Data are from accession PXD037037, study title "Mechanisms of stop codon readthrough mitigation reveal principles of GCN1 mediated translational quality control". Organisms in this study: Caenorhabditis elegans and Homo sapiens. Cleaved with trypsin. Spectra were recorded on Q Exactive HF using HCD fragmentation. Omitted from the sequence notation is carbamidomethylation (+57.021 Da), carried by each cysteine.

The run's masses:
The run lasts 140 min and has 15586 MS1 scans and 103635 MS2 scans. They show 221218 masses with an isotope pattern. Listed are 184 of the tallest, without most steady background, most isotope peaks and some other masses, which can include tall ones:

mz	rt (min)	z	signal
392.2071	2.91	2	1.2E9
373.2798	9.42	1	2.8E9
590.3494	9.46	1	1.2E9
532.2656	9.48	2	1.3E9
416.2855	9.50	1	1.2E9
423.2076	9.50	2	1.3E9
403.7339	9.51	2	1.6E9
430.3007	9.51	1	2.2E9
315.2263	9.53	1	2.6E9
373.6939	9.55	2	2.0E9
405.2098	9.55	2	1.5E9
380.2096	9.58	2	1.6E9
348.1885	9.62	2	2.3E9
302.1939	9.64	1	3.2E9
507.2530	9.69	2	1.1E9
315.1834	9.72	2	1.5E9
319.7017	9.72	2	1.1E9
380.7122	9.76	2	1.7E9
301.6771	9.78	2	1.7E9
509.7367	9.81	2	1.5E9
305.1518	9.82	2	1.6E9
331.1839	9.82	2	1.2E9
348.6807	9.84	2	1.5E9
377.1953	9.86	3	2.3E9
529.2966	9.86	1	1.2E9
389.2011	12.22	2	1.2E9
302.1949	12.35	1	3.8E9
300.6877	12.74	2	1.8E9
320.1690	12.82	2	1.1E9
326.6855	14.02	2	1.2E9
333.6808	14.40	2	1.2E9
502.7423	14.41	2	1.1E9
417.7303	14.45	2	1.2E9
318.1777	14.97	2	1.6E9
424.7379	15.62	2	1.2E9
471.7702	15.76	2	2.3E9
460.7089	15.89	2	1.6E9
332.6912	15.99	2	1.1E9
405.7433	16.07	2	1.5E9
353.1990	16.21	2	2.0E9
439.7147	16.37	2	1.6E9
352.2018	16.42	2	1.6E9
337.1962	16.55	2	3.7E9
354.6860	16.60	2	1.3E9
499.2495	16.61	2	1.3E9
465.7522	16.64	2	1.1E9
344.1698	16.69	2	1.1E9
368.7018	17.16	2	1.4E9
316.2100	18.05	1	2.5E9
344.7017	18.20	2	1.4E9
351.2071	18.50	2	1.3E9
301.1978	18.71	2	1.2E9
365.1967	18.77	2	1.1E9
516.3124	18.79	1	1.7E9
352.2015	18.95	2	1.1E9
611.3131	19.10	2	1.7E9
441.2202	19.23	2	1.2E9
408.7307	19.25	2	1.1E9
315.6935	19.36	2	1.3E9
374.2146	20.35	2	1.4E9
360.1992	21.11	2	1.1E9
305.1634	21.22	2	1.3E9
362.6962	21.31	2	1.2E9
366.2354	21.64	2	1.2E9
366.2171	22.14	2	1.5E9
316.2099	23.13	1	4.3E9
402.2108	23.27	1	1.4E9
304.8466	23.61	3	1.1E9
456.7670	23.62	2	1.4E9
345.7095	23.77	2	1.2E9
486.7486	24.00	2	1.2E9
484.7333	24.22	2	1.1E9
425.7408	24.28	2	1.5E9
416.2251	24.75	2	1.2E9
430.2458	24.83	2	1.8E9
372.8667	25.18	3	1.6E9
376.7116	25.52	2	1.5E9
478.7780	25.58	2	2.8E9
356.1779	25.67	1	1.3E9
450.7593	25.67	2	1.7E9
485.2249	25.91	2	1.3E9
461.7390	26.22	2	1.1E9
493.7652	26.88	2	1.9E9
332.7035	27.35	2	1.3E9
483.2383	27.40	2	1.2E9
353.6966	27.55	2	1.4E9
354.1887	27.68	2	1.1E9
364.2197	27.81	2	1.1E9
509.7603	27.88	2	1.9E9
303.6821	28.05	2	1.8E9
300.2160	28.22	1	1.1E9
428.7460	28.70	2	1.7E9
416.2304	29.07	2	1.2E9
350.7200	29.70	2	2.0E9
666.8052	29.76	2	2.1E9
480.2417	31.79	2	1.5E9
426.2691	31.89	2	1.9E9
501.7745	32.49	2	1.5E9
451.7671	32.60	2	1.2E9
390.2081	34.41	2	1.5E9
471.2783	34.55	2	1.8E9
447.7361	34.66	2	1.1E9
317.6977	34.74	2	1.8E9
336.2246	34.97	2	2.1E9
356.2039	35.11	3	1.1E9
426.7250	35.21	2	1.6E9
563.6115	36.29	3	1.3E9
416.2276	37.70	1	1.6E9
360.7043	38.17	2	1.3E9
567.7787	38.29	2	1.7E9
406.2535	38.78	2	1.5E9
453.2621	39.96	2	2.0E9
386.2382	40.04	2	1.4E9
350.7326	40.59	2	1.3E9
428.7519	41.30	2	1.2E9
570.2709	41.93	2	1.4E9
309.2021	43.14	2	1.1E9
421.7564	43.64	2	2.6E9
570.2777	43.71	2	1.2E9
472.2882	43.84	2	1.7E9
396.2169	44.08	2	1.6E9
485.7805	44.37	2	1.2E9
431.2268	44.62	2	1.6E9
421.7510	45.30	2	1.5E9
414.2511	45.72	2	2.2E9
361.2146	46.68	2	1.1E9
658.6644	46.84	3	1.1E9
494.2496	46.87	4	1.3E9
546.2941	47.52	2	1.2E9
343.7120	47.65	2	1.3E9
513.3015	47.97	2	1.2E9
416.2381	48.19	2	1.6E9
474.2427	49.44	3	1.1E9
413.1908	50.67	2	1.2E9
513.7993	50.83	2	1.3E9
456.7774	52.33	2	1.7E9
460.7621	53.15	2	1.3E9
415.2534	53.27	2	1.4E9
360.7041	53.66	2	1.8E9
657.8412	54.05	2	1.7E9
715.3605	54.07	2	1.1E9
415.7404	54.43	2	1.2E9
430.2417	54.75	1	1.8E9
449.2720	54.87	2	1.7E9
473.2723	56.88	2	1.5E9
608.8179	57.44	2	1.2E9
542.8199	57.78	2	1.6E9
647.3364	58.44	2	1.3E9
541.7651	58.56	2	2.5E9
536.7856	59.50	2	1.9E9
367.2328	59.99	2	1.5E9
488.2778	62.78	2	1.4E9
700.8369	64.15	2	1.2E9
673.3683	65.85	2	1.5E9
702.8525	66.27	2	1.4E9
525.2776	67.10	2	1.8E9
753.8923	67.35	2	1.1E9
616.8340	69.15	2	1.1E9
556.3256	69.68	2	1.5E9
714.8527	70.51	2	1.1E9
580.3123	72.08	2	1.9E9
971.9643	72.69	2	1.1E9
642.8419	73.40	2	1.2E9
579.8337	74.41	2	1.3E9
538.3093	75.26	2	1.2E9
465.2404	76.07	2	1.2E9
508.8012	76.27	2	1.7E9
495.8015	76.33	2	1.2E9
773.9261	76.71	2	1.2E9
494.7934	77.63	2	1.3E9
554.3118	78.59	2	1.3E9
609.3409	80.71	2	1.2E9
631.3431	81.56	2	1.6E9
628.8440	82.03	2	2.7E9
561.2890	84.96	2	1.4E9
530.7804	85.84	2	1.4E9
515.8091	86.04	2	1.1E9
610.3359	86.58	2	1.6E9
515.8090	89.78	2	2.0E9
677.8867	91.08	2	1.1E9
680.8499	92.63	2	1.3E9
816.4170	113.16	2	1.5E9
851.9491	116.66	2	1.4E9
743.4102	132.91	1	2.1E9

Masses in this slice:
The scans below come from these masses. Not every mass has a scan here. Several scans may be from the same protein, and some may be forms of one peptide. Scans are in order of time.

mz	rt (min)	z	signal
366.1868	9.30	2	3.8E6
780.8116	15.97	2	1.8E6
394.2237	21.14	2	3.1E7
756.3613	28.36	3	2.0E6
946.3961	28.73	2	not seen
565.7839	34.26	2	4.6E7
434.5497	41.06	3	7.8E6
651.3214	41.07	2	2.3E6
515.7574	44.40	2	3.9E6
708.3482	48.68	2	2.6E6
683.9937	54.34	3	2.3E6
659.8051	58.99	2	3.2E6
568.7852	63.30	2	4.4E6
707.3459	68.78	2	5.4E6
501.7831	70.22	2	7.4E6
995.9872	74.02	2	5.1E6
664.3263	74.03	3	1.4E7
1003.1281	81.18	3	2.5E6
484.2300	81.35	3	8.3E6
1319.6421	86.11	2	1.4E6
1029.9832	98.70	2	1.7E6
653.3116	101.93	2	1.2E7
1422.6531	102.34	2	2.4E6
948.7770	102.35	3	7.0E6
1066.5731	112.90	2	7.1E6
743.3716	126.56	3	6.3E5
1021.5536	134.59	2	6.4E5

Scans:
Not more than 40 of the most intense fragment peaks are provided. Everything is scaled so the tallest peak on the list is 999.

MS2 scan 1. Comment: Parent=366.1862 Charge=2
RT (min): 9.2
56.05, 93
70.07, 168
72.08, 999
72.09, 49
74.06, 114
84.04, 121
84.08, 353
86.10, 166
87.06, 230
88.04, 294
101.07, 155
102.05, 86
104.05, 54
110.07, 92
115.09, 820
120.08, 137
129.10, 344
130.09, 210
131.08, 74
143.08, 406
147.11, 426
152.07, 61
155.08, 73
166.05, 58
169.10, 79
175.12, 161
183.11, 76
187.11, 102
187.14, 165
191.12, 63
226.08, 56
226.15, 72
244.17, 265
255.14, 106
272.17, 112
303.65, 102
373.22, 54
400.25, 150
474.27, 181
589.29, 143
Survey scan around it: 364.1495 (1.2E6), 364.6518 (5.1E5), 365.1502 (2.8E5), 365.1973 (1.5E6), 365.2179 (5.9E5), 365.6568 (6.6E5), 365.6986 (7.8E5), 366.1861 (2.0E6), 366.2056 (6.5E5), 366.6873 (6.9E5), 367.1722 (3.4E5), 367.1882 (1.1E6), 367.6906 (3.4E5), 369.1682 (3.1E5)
Interpreted peaks:
y1 +R	175.12
y2 +P	272.17
y3 +T	373.22
y4 +T	474.27
y5 +D	589.29
b2 +AA	143.08
y2-NH3	255.14
a2	115.09
imm. P	70.07
imm. T	74.06
imm. D	88.04
Top candidate: AADTTPR, 0.99

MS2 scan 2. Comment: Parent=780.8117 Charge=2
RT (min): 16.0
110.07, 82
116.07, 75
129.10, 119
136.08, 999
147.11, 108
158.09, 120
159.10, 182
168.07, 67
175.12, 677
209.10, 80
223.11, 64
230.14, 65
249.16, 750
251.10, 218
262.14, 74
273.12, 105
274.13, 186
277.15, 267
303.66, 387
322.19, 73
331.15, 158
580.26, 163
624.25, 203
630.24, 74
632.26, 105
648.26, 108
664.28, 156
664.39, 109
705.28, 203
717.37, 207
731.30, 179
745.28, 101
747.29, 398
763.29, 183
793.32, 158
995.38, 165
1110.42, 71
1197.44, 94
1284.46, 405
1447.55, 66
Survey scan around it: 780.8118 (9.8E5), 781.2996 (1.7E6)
Interpreted peaks:
y1 +K	147.11
y2 +D	262.14
y6	664.28
y7 +E	793.32
y9 +SD	995.38
y10 +D	1110.42
y11 +S	1197.44
y12 +S	1284.46
y13 +Y	1447.55
b2 +IY	277.15
y1-H2O	129.10
a2	249.16
YS-CO internal	223.11
YS internal	251.10
imm. Y	136.08
Top candidate: IYSSDSDEGSEEDK, 0.99

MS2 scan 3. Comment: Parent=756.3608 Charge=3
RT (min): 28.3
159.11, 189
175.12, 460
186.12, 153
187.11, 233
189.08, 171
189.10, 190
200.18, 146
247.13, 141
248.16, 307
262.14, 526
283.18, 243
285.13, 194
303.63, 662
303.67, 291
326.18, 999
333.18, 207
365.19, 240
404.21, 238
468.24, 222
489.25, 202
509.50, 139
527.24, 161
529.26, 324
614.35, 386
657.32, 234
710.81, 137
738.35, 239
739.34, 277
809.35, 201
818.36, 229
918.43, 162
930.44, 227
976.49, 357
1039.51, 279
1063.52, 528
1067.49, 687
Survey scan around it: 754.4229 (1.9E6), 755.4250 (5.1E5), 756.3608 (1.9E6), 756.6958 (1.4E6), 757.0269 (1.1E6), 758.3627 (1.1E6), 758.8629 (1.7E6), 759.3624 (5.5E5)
Interpreted peaks:
y2 +DK	262.14
y3 +A	333.18
y4 +A	404.21
y6 +PL	614.35
y10	976.49
y11 +S	1063.52
b5	657.32
b7 +LC	930.44
b8 +H	1067.49
b14-H2O^2+	818.36
Top candidate: IREEELCHHSSSSTPLAADK, 0.90

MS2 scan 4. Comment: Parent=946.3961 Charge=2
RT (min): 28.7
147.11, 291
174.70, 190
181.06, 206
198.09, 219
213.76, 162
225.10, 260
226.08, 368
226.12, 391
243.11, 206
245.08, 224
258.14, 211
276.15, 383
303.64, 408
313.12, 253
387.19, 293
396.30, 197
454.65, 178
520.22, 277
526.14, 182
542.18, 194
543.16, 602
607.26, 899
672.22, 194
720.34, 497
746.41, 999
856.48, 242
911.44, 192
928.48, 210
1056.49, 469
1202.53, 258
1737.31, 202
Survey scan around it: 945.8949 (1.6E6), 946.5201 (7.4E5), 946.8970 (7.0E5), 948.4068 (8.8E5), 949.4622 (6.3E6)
Interpreted peaks:
y1 +K	147.11
y2 +E	276.15
y4 +DE	520.22
y5 +S	607.26
y6 +L	720.34
b2 +QN	243.11
y2-H2O	258.14
y3-H2O	387.19
y9-NH3	1056.49
b2-H2O	225.10
b2-NH3	226.08
b3-NH3	313.12
b5-H2O	542.18
b5-NH3	543.16
b6-NH3	672.22
QP internal	226.12
DE internal	245.08
Top candidate: QNSDDEEQPQLSDEEK at M+1, 0.90

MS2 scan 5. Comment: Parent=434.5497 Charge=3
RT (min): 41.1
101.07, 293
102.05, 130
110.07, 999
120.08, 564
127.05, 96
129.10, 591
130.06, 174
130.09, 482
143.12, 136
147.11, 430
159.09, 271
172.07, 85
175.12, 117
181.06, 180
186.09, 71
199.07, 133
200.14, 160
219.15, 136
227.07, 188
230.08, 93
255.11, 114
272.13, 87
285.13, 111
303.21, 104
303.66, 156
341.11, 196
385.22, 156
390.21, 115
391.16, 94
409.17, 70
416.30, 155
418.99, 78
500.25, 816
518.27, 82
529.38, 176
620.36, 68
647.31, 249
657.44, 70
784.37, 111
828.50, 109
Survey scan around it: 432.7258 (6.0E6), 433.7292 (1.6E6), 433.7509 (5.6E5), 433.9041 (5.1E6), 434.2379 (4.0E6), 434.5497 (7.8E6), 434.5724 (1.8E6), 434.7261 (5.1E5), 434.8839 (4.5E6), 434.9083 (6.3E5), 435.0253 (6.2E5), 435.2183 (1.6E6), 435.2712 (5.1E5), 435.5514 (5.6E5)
Interpreted peaks:
y1 +K	147.11
y3 +GW	390.21
y4 +Q	518.27
b2 +DR	272.13
b3 +L	385.22
b4 +D	500.25
b5 +F	647.31
b6 +H	784.37
y1-H2O	129.10
y1-NH3	130.09
b2-NH3	255.11
QG internal	186.09
FH internal	285.13
imm. Q	101.07
imm. H	110.07
imm. F	120.08
imm. W	159.09
Top candidate: DRLDFHQGWK, 0.99
Further peaks fit a co-eluting peptide: EDNIGNQLLRK (3+), giving y2 303.21, y3 416.30, y4 529.38, y5 657.44, y7 828.50

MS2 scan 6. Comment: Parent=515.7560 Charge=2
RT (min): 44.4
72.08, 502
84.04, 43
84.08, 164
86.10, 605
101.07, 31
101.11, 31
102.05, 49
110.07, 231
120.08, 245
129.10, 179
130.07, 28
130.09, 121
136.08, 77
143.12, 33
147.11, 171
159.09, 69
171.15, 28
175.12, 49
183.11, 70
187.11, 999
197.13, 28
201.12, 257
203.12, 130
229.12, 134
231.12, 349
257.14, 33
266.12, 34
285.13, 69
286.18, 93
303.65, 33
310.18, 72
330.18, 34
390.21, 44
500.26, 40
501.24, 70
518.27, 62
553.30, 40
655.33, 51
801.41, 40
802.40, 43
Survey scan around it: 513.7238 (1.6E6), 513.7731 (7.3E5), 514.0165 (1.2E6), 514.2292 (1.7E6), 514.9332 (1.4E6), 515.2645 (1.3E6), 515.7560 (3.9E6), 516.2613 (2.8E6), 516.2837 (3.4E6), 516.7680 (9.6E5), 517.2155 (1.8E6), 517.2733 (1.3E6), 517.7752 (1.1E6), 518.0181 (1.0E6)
Against scan 5, this peptide measures about 271.13 Da lighter. Shared peaks include that scan's y1, y3 and y4. Shifted by that mass: that scan's b4 to 229.12 (b2 here).
Interpreted peaks:
y1 +K	147.11
y3 +GW	390.21
y4 +Q	518.27
y5 +H	655.33
y6 +F	802.40
b2 +LD	229.12
y1-H2O	129.10
y1-NH3	130.09
y4-H2O	500.26
y4-NH3	501.24
a2	201.12
imm. Q-NH3	84.04
imm. K-NH3	84.08
imm. L/I	86.10
imm. Q	101.07
imm. K	101.11
imm. H	110.07
imm. F	120.08
imm. W	159.09
Top candidate: LDFHQGWK, 0.99

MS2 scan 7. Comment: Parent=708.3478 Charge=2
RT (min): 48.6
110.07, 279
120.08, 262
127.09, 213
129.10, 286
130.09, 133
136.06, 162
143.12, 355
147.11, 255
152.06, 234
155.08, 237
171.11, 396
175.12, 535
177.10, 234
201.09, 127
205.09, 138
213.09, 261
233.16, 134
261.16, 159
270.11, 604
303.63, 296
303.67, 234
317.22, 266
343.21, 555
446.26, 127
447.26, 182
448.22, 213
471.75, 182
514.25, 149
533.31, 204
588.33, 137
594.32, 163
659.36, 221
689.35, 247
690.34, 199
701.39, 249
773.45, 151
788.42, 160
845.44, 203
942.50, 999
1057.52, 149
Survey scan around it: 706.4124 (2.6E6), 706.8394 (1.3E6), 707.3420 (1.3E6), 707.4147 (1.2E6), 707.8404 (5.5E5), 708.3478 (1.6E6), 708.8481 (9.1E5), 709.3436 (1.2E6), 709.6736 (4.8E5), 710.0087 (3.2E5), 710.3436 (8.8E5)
Interpreted peaks:
y1 +R	175.12
y3 +PA	343.21
y7	701.39
y8 +S	788.42
y9 +G	845.44
y10 +P	942.50
y10^2+	471.75
y11 +D	1057.52
b2 +GF	205.09
a2	177.10
GPD internal	270.11
imm. F	120.08
Top candidate: GFGPDPGSGTTVPAR, 0.99

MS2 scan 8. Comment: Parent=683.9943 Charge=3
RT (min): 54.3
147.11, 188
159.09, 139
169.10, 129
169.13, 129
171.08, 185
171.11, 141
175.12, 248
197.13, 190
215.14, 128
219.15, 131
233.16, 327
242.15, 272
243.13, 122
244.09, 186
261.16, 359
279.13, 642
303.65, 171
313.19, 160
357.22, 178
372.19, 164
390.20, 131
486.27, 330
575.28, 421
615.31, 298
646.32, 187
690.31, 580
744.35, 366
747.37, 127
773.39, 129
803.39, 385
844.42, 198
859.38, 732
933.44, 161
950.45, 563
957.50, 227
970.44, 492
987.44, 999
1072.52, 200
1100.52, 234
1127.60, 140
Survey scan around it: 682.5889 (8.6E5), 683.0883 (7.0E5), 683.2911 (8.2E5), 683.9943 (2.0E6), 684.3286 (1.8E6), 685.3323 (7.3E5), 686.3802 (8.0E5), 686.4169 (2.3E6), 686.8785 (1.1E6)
Interpreted peaks:
y1 +K	147.11
y2 +N	261.16
y3 +E	390.20
y5 +GQ	575.28
y6 +D	690.31
y7 +L	803.39
y8 +F	950.45
b3 +RTV	357.22
b4 +E	486.27
b5 +E	615.31
b6 +E	744.35
b7 +D	859.38
b8 +Q	987.44
b9 +I	1100.52
y3-H2O	372.19
y5-H2O^2+	279.13
y8-NH3	933.44
a9	1072.52
QI internal	242.15
DQ internal	244.09
Top candidate: RTVEEEDQIFLDGQENK, 0.99

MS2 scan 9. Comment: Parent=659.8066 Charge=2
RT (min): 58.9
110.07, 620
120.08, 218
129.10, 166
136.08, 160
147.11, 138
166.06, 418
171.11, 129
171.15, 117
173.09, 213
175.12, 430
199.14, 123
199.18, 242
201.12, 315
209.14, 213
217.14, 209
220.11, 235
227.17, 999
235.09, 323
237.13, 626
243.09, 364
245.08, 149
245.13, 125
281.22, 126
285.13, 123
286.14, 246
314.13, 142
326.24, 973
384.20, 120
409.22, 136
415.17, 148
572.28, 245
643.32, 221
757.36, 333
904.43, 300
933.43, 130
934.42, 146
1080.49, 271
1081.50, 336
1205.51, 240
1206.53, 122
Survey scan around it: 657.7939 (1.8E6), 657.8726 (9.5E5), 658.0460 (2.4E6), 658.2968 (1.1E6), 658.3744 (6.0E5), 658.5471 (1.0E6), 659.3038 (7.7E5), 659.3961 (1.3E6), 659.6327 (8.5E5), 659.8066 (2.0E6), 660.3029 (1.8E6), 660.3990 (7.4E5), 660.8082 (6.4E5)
Interpreted peaks:
y1 +R	175.12
y3 +YA	409.22
y4 +Y	572.28
y5 +A	643.32
y6 +N	757.36
y7 +F	904.43
y10 +GDE	1205.51
b2 +IG	171.11
b3 +D	286.14
imm. F	120.08
imm. Y	136.08
Top candidate: IGDEFNAYYAR, 0.99

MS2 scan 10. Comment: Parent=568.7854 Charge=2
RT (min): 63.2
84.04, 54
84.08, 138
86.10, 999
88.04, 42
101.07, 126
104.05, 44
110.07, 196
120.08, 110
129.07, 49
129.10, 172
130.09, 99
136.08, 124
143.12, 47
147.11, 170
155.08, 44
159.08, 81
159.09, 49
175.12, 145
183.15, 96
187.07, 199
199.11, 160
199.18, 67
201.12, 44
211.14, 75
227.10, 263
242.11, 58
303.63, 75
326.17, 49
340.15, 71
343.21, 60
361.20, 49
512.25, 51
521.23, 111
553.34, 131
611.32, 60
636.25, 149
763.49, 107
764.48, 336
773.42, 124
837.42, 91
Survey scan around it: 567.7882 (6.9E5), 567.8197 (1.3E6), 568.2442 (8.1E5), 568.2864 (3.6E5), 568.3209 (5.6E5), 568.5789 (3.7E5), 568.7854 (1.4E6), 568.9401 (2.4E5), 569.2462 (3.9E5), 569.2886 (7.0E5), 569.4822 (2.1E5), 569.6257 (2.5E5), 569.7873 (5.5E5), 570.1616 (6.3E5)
Interpreted peaks:
y1 +K	147.11
y4 +AFM(ox)	512.25
y5 +V	611.32
y7 +PE	837.42
b2 +GE	187.07
y1-H2O	129.10
y1-NH3	130.09
y7-CH4SO	773.42
a2	159.08
imm. E-H2O	84.04
imm. K-NH3	84.08
imm. L/I	86.10
imm. M	104.05
imm. F	120.08
Top candidate: GEIPEVAFM(ox)K, 0.99

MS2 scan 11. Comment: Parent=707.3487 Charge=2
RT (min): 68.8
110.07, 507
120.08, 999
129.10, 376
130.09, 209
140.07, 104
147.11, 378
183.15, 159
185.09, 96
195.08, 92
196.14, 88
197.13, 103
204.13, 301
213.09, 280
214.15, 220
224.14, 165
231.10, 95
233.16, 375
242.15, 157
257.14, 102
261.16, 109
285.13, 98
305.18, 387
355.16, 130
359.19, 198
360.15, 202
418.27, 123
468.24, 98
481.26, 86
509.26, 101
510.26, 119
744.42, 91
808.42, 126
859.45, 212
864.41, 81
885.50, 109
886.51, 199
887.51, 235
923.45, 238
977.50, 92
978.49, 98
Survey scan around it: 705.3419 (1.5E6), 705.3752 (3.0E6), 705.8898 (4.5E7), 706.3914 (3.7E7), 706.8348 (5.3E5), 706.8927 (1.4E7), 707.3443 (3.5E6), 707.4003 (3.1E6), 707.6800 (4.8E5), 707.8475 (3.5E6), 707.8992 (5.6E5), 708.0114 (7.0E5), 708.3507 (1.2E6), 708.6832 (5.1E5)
Interpreted peaks:
y1 +K	147.11
y4 +SAI	418.27
y8	808.42
y9 +D	923.45
b2 +ET	231.10
y1-H2O	129.10
y1-NH3	130.09
y8-CH4SO	744.42
y9-CH4SO	859.45
y10-NH3^2+	510.26
b2-H2O	213.09
b3-H2O	360.15
imm. F	120.08
Top candidate: ETFIDSGVM(ox)SAIK, 0.90

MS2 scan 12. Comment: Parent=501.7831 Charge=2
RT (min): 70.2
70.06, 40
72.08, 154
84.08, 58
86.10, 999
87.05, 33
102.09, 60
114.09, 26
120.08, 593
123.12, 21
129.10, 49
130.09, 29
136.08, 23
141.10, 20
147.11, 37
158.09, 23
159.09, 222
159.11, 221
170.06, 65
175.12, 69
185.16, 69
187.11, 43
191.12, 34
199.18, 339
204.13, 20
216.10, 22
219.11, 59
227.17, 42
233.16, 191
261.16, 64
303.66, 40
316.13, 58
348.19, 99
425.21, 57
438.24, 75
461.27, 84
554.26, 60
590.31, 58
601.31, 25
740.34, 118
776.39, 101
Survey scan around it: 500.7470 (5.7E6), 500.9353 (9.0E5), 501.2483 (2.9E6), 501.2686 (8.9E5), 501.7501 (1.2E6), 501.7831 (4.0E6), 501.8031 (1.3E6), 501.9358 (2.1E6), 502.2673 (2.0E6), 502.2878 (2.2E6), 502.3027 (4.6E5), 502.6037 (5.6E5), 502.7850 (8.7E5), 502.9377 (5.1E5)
Interpreted peaks:
y1 +K	147.11
y2 +G	204.13
y3 +G	261.16
y4 +S	348.19
y5 +I	461.27
y6 +E	590.31
y7 +W	776.39
b2 +LI	227.17
y1-H2O	129.10
y1-NH3	130.09
y2-NH3	187.11
a2	199.18
WE internal	316.13
imm. K-NH3	84.08
imm. L/I	86.10
imm. W	159.09
Top candidate: LIWEISGGK, 0.99

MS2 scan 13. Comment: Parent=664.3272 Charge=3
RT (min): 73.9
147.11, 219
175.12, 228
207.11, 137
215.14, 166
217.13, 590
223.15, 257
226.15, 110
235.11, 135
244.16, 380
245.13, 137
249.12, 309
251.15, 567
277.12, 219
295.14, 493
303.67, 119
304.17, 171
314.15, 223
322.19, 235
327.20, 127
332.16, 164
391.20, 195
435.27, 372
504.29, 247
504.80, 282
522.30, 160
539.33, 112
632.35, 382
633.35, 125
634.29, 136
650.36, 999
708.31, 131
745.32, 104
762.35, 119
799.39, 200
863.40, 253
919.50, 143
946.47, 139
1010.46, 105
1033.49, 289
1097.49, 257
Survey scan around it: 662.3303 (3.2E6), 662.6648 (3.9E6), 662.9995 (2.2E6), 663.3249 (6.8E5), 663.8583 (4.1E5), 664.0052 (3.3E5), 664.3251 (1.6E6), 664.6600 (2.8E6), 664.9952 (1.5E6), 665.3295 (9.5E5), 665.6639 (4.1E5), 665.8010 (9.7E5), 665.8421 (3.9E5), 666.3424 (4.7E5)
Interpreted peaks:
y1 +K	147.11
y2 +P	244.16
y3 +M(ox)	391.20
y5 +QD	634.29
y6 +Q	762.35
y7 +T	863.40
y8 +F	1010.46
y9 +S	1097.49
b2 +HL	251.15
b3 +A	322.19
b4 +L	435.27
b5 +S	522.30
b6 +Q	650.36
y2-H2O	226.15
y3-CH4SO	327.20
y6-NH3	745.32
y7-CH4SO	799.39
y8-CH4SO	946.47
y9-CH4SO	1033.49
b3-H2O	304.17
b5-H2O	504.29
b6-H2O	632.35
a2	223.15
FS-CO internal	207.11
PF-CO internal	217.13
FS internal	235.11
PF internal	245.13
FT internal	249.12
PFS-H2O internal	314.15
PFS internal	332.16
Top candidate: HLALSQPFSFTQQDM(ox)PK, 0.99

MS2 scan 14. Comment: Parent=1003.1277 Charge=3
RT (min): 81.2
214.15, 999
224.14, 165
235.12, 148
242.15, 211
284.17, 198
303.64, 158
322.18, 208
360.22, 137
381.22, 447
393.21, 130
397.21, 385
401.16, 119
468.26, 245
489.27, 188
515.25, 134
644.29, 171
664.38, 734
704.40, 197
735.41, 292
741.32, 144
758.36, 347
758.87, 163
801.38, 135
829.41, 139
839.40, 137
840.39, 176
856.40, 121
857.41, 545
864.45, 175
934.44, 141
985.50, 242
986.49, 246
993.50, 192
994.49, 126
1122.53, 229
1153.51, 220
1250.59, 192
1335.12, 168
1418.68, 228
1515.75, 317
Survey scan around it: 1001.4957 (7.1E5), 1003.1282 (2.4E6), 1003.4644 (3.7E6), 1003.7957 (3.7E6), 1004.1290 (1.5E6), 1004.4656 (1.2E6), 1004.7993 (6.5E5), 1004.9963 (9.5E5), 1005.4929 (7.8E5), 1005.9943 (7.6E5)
Interpreted peaks:
y6	664.38
y7^2+ +E	397.21
Top candidate: MAALSPTFATSTQDSTCLQDSEFPVSSK at M+1, 0.40

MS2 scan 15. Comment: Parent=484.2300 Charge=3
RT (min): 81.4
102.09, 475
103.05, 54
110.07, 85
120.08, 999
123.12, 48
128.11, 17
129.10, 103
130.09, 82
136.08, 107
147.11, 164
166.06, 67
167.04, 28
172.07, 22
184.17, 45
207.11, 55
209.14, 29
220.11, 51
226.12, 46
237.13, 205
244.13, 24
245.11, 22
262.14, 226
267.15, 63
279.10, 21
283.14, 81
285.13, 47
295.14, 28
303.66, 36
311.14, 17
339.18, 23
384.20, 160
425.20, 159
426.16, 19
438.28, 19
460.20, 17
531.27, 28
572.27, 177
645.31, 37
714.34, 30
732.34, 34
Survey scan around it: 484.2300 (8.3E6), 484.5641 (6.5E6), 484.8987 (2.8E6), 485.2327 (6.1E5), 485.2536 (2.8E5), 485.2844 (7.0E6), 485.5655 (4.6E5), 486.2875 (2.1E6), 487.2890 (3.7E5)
Interpreted peaks:
y1 +K	147.11
y2 +D	262.14
y3 +Y	425.20
y4 +F	572.27
b2 +VH	237.13
b3 +F	384.20
b4 +F	531.27
b5 +N	645.31
b6 +S	732.34
y1-H2O	129.10
y1-NH3	130.09
y2-H2O	244.13
y2-NH3	245.11
b6-H2O	714.34
a2	209.14
FF-CO internal	267.15
YD internal	279.10
FY-CO internal	283.14
HF internal	285.13
FF internal	295.14
FY internal	311.14
imm. H	110.07
imm. F	120.08
imm. Y	136.08
Top candidate: VHFFNSFFYDK, 0.99

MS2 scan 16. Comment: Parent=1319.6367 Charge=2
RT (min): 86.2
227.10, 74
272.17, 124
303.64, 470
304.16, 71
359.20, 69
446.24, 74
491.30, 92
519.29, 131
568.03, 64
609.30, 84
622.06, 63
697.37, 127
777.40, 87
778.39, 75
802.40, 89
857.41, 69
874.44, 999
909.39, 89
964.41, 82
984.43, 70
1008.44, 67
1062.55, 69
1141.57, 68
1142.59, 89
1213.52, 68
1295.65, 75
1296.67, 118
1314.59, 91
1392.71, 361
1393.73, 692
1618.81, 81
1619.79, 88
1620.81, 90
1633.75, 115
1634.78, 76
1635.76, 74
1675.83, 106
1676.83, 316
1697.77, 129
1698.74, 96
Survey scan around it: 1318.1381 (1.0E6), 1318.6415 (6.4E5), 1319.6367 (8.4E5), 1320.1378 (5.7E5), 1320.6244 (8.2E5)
Interpreted peaks:
y2 +PR	272.17
y3 +S	359.20
y5 +YS	609.30
y8 +PPA	874.44
y11 +PGI	1141.57
y13 +PG	1295.65
y14 +P	1392.71
y16 +PE	1618.81
y17 +G	1675.83
y8-NH3	857.41
PPGPGI internal	519.29
y14 isotope	1393.73
y17 isotope	1676.83
Top candidate: ETIQ(deam)GTGSWGPEPPGPGIPPAYSSPR at M+2, 0.45; else ETIQGTGSWGPEPPGPGIPPAYSSPR at M+3, 0.40

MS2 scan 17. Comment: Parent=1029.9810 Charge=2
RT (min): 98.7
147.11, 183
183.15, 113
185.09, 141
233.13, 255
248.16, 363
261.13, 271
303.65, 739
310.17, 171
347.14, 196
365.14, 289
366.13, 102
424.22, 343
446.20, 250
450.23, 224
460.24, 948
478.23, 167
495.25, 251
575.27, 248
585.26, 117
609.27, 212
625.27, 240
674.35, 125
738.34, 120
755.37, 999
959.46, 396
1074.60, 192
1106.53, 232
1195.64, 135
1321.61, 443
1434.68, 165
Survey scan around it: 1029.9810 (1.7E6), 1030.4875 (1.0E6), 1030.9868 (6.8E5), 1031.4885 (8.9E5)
Interpreted peaks:
y1 +K	147.11
y2 +Y	310.17
y3 +N	424.22
y4 +A	495.25
y6 +PY	755.37
y8 +GF	959.46
y9 +F	1106.53
y11 +SQ	1321.61
y12 +I	1434.68
b3 +YSN	365.14
b4 +I	478.23
b5 +M(ox)	625.27
b6 +I	738.34
b3-H2O	347.14
b6-CH4SO	674.35
a4	450.23
IM(ox)-CO internal	233.13
IM(ox) internal	261.13
PYAN internal	446.20
Top candidate: YSNIM(ox)ISQFGFPYANYK, 0.99

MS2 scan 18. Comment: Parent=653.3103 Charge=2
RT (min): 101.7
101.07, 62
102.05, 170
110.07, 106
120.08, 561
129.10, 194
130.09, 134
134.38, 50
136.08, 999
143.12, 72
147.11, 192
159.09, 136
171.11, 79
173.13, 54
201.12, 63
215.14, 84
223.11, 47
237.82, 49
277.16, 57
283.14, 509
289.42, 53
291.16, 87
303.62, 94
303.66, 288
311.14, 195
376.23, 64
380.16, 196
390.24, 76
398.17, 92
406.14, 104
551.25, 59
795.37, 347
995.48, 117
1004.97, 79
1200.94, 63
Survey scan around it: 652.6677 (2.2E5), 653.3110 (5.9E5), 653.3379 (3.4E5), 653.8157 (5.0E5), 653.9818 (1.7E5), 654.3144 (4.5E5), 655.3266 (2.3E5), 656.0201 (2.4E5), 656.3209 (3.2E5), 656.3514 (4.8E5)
Interpreted peaks: -
Top candidate: no peptide assigned

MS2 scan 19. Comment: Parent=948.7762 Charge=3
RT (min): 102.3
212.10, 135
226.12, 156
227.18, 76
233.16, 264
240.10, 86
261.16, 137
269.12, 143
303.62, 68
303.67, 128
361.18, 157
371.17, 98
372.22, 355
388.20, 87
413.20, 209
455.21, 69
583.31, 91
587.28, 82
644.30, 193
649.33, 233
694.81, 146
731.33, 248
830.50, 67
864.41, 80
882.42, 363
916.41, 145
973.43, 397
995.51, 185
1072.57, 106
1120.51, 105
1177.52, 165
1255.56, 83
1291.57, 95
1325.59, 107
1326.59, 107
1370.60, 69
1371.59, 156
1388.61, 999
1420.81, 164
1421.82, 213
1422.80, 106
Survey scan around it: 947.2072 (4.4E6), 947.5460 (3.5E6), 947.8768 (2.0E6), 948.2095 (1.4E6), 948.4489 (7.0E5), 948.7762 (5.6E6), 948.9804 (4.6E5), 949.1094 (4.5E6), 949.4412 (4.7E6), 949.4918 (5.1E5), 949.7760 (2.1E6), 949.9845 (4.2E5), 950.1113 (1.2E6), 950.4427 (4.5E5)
Interpreted peaks:
y3 +GER	361.18
y5 +PE	587.28
y6 +G	644.30
y7 +S	731.33
y9 +GQ	916.41
y10 +G	973.43
y11 +F	1120.51
y12 +G	1177.52
y13 +N	1291.57
y14 +P	1388.61
y14^2+	694.81
b4	413.20
b9	882.42
b10 +L	995.51
y14-H2O	1370.60
y14-NH3	1371.59
b9-H2O	864.41
b13-H2O	1325.59
PN internal	212.10
LL internal	227.18
PNG internal	269.12
PDSGLL internal	583.31
b13-H2O isotope	1326.59
Top candidate: SPLDPDSGLLSCTLPNGFGGQSGPEGER, 0.90

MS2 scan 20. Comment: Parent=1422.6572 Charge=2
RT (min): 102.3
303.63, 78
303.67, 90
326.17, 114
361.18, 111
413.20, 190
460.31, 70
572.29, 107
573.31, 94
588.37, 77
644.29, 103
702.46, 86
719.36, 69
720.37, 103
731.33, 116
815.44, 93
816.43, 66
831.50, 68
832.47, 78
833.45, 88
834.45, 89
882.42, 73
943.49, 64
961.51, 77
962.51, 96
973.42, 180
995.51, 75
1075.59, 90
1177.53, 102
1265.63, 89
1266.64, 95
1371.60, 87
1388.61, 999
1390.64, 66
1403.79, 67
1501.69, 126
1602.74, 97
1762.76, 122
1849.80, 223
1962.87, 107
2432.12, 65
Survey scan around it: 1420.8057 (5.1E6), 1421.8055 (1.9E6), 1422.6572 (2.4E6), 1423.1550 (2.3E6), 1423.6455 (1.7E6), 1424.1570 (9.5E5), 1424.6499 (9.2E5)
Same neutral mass as scan 19, in a different charge state and at about the same time. Recurring here: scan 19's b9, b10, y3, y6, y7, y10, y12 and y14.
Interpreted peaks:
y3 +GER	361.18
y6 +GPE	644.29
y7 +S	731.33
y10 +GGQ	973.42
y12 +GF	1177.53
y14 +PN	1388.61
y15 +L	1501.69
y16 +T	1602.74
y17 +C	1762.76
y18 +S	1849.80
y19 +L	1962.87
y24	2432.12
b4	413.20
b9	882.42
b10 +L	995.51
y14-NH3	1371.60
PLD internal	326.17
Top candidate: SPLDPDSGLLSCTLPNGFGGQSGPEGER, 0.90

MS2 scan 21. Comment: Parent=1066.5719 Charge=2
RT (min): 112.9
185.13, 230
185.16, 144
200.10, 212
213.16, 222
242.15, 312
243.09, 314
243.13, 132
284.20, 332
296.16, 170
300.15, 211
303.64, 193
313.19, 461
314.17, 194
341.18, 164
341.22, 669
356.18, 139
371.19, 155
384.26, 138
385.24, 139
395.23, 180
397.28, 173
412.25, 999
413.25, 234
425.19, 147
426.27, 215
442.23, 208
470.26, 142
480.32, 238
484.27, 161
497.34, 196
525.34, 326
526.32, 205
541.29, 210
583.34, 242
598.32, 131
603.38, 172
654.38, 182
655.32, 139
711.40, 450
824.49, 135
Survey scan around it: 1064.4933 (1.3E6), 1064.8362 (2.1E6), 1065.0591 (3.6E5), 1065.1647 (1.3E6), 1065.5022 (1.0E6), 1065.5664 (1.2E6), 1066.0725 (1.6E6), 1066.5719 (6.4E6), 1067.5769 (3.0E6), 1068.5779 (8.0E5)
Interpreted peaks:
y5	603.38
Top candidate: APDELWNSLGPHPIPVIFK at M+2, 0.55

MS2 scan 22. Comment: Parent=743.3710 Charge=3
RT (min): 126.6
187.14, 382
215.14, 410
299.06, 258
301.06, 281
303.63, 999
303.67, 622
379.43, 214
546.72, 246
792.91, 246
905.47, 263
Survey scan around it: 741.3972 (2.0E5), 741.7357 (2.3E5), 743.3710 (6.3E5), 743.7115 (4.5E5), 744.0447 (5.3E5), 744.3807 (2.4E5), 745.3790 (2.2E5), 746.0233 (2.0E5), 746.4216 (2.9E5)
Interpreted peaks:
y5^2+	303.67
b2 +TL	215.14
a2	187.14
Top candidate: TLMMEQRSQM(ox)LKQMQLSK at M+1, 0.15; else TLMM(ox)EQRSQMLKQMQLSK at M+1, 0.15; else TLMMEQRSQMLKQM(ox)QLSK at M+1, 0.15; else TLM(ox)MEQRSQMLKQMQLSK at M+1, 0.10

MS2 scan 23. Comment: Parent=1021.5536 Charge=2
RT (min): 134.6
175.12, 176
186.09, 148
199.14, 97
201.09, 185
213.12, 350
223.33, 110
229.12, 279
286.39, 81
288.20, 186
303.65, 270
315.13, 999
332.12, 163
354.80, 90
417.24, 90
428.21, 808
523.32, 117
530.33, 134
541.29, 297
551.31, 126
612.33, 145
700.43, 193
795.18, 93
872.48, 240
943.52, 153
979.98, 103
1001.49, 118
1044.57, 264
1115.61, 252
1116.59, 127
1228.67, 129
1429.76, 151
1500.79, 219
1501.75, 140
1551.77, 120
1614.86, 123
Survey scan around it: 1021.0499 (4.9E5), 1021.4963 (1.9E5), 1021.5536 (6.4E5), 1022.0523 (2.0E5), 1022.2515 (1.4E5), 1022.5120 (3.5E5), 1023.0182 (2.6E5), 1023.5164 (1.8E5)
Interpreted peaks: -
Top candidate: unassigned

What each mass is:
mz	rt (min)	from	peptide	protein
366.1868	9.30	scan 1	AADTTPR	POM121C (or a close relative)
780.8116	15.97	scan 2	IYSSDSDEGSEEDK	LEO1
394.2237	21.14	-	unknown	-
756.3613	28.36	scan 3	IREEELCHHSSSSTPLAADK	POM121C
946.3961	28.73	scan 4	QNSDDEEQPQLSDEEK at M+1	LEO1
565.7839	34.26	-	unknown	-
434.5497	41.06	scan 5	DRLDFHQGWK	SENP3
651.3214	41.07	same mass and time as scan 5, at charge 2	DRLDFHQGWK	SENP3
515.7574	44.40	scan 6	LDFHQGWK	SENP3
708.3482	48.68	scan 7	GFGPDPGSGTTVPAR	SENP3
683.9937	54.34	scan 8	RTVEEEDQIFLDGQENK	POM121C (or a close relative)
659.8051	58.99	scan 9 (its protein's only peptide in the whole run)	IGDEFNAYYAR	BCL2L11 (rests on one peptide)
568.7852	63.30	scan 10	GEIPEVAFM(ox)K	NXF1
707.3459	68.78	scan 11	ETFIDSGVM(ox)SAIK	IWS1
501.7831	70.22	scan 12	LIWEISGGK	ZC3H11A
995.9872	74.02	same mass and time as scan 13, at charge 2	HLALSQPFSFTQQDM(ox)PK	SENP3
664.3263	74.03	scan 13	HLALSQPFSFTQQDM(ox)PK	SENP3
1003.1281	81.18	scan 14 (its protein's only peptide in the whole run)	MAALSPTFATSTQDSTCLQDSEFPVSSK at M+1 (only a guess)	ZNF317, if the peptide is right (rests on one peptide)
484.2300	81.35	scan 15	VHFFNSFFYDK	SENP3
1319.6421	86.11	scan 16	ETIQ(deam)GTGSWGPEPPGPGIPPAYSSPR at M+2 (uncertain)	SENP3
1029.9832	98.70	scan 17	YSNIM(ox)ISQFGFPYANYK	EXTL2
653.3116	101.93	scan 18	unknown	-
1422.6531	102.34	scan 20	SPLDPDSGLLSCTLPNGFGGQSGPEGER	SENP3
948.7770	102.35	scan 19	SPLDPDSGLLSCTLPNGFGGQSGPEGER	SENP3
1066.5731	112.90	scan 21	APDELWNSLGPHPIPVIFK at M+2 (uncertain)	EXTL2, if the peptide is right
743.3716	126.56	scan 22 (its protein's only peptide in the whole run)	TLMMEQRSQM(ox)LKQMQLSK at M+1 (only a guess)	SLC12A7, if the peptide is right (rests on one peptide)
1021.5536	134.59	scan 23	unknown	-

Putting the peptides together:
- Scans 1, 3 and 8: 3 peptides of Nuclear envelope pore membrane protein POM 121C (POM121C, A8CG34, Homo sapiens). These scans cover residues 300-316, 432-451 and 458-464 of its 1229 residues. 2 of the peptides could also come from a close relative.
- Scans 2 and 4: 2 peptides of RNA polymerase-associated protein LEO1 (LEO1, Q8WVC0, Homo sapiens). These scans cover residues 227-242 and 605-618 of its 666 residues.
- Scans 5, 6, 7, 13, 15, 16, 19 and 20: 7 peptides of Sentrin-specific protease 3 (SENP3, Q9H4L4, Homo sapiens). These scans cover residues 3-28, 47-61, 232-259, 422-432, 507-516 and 542-558 of its 574 residues.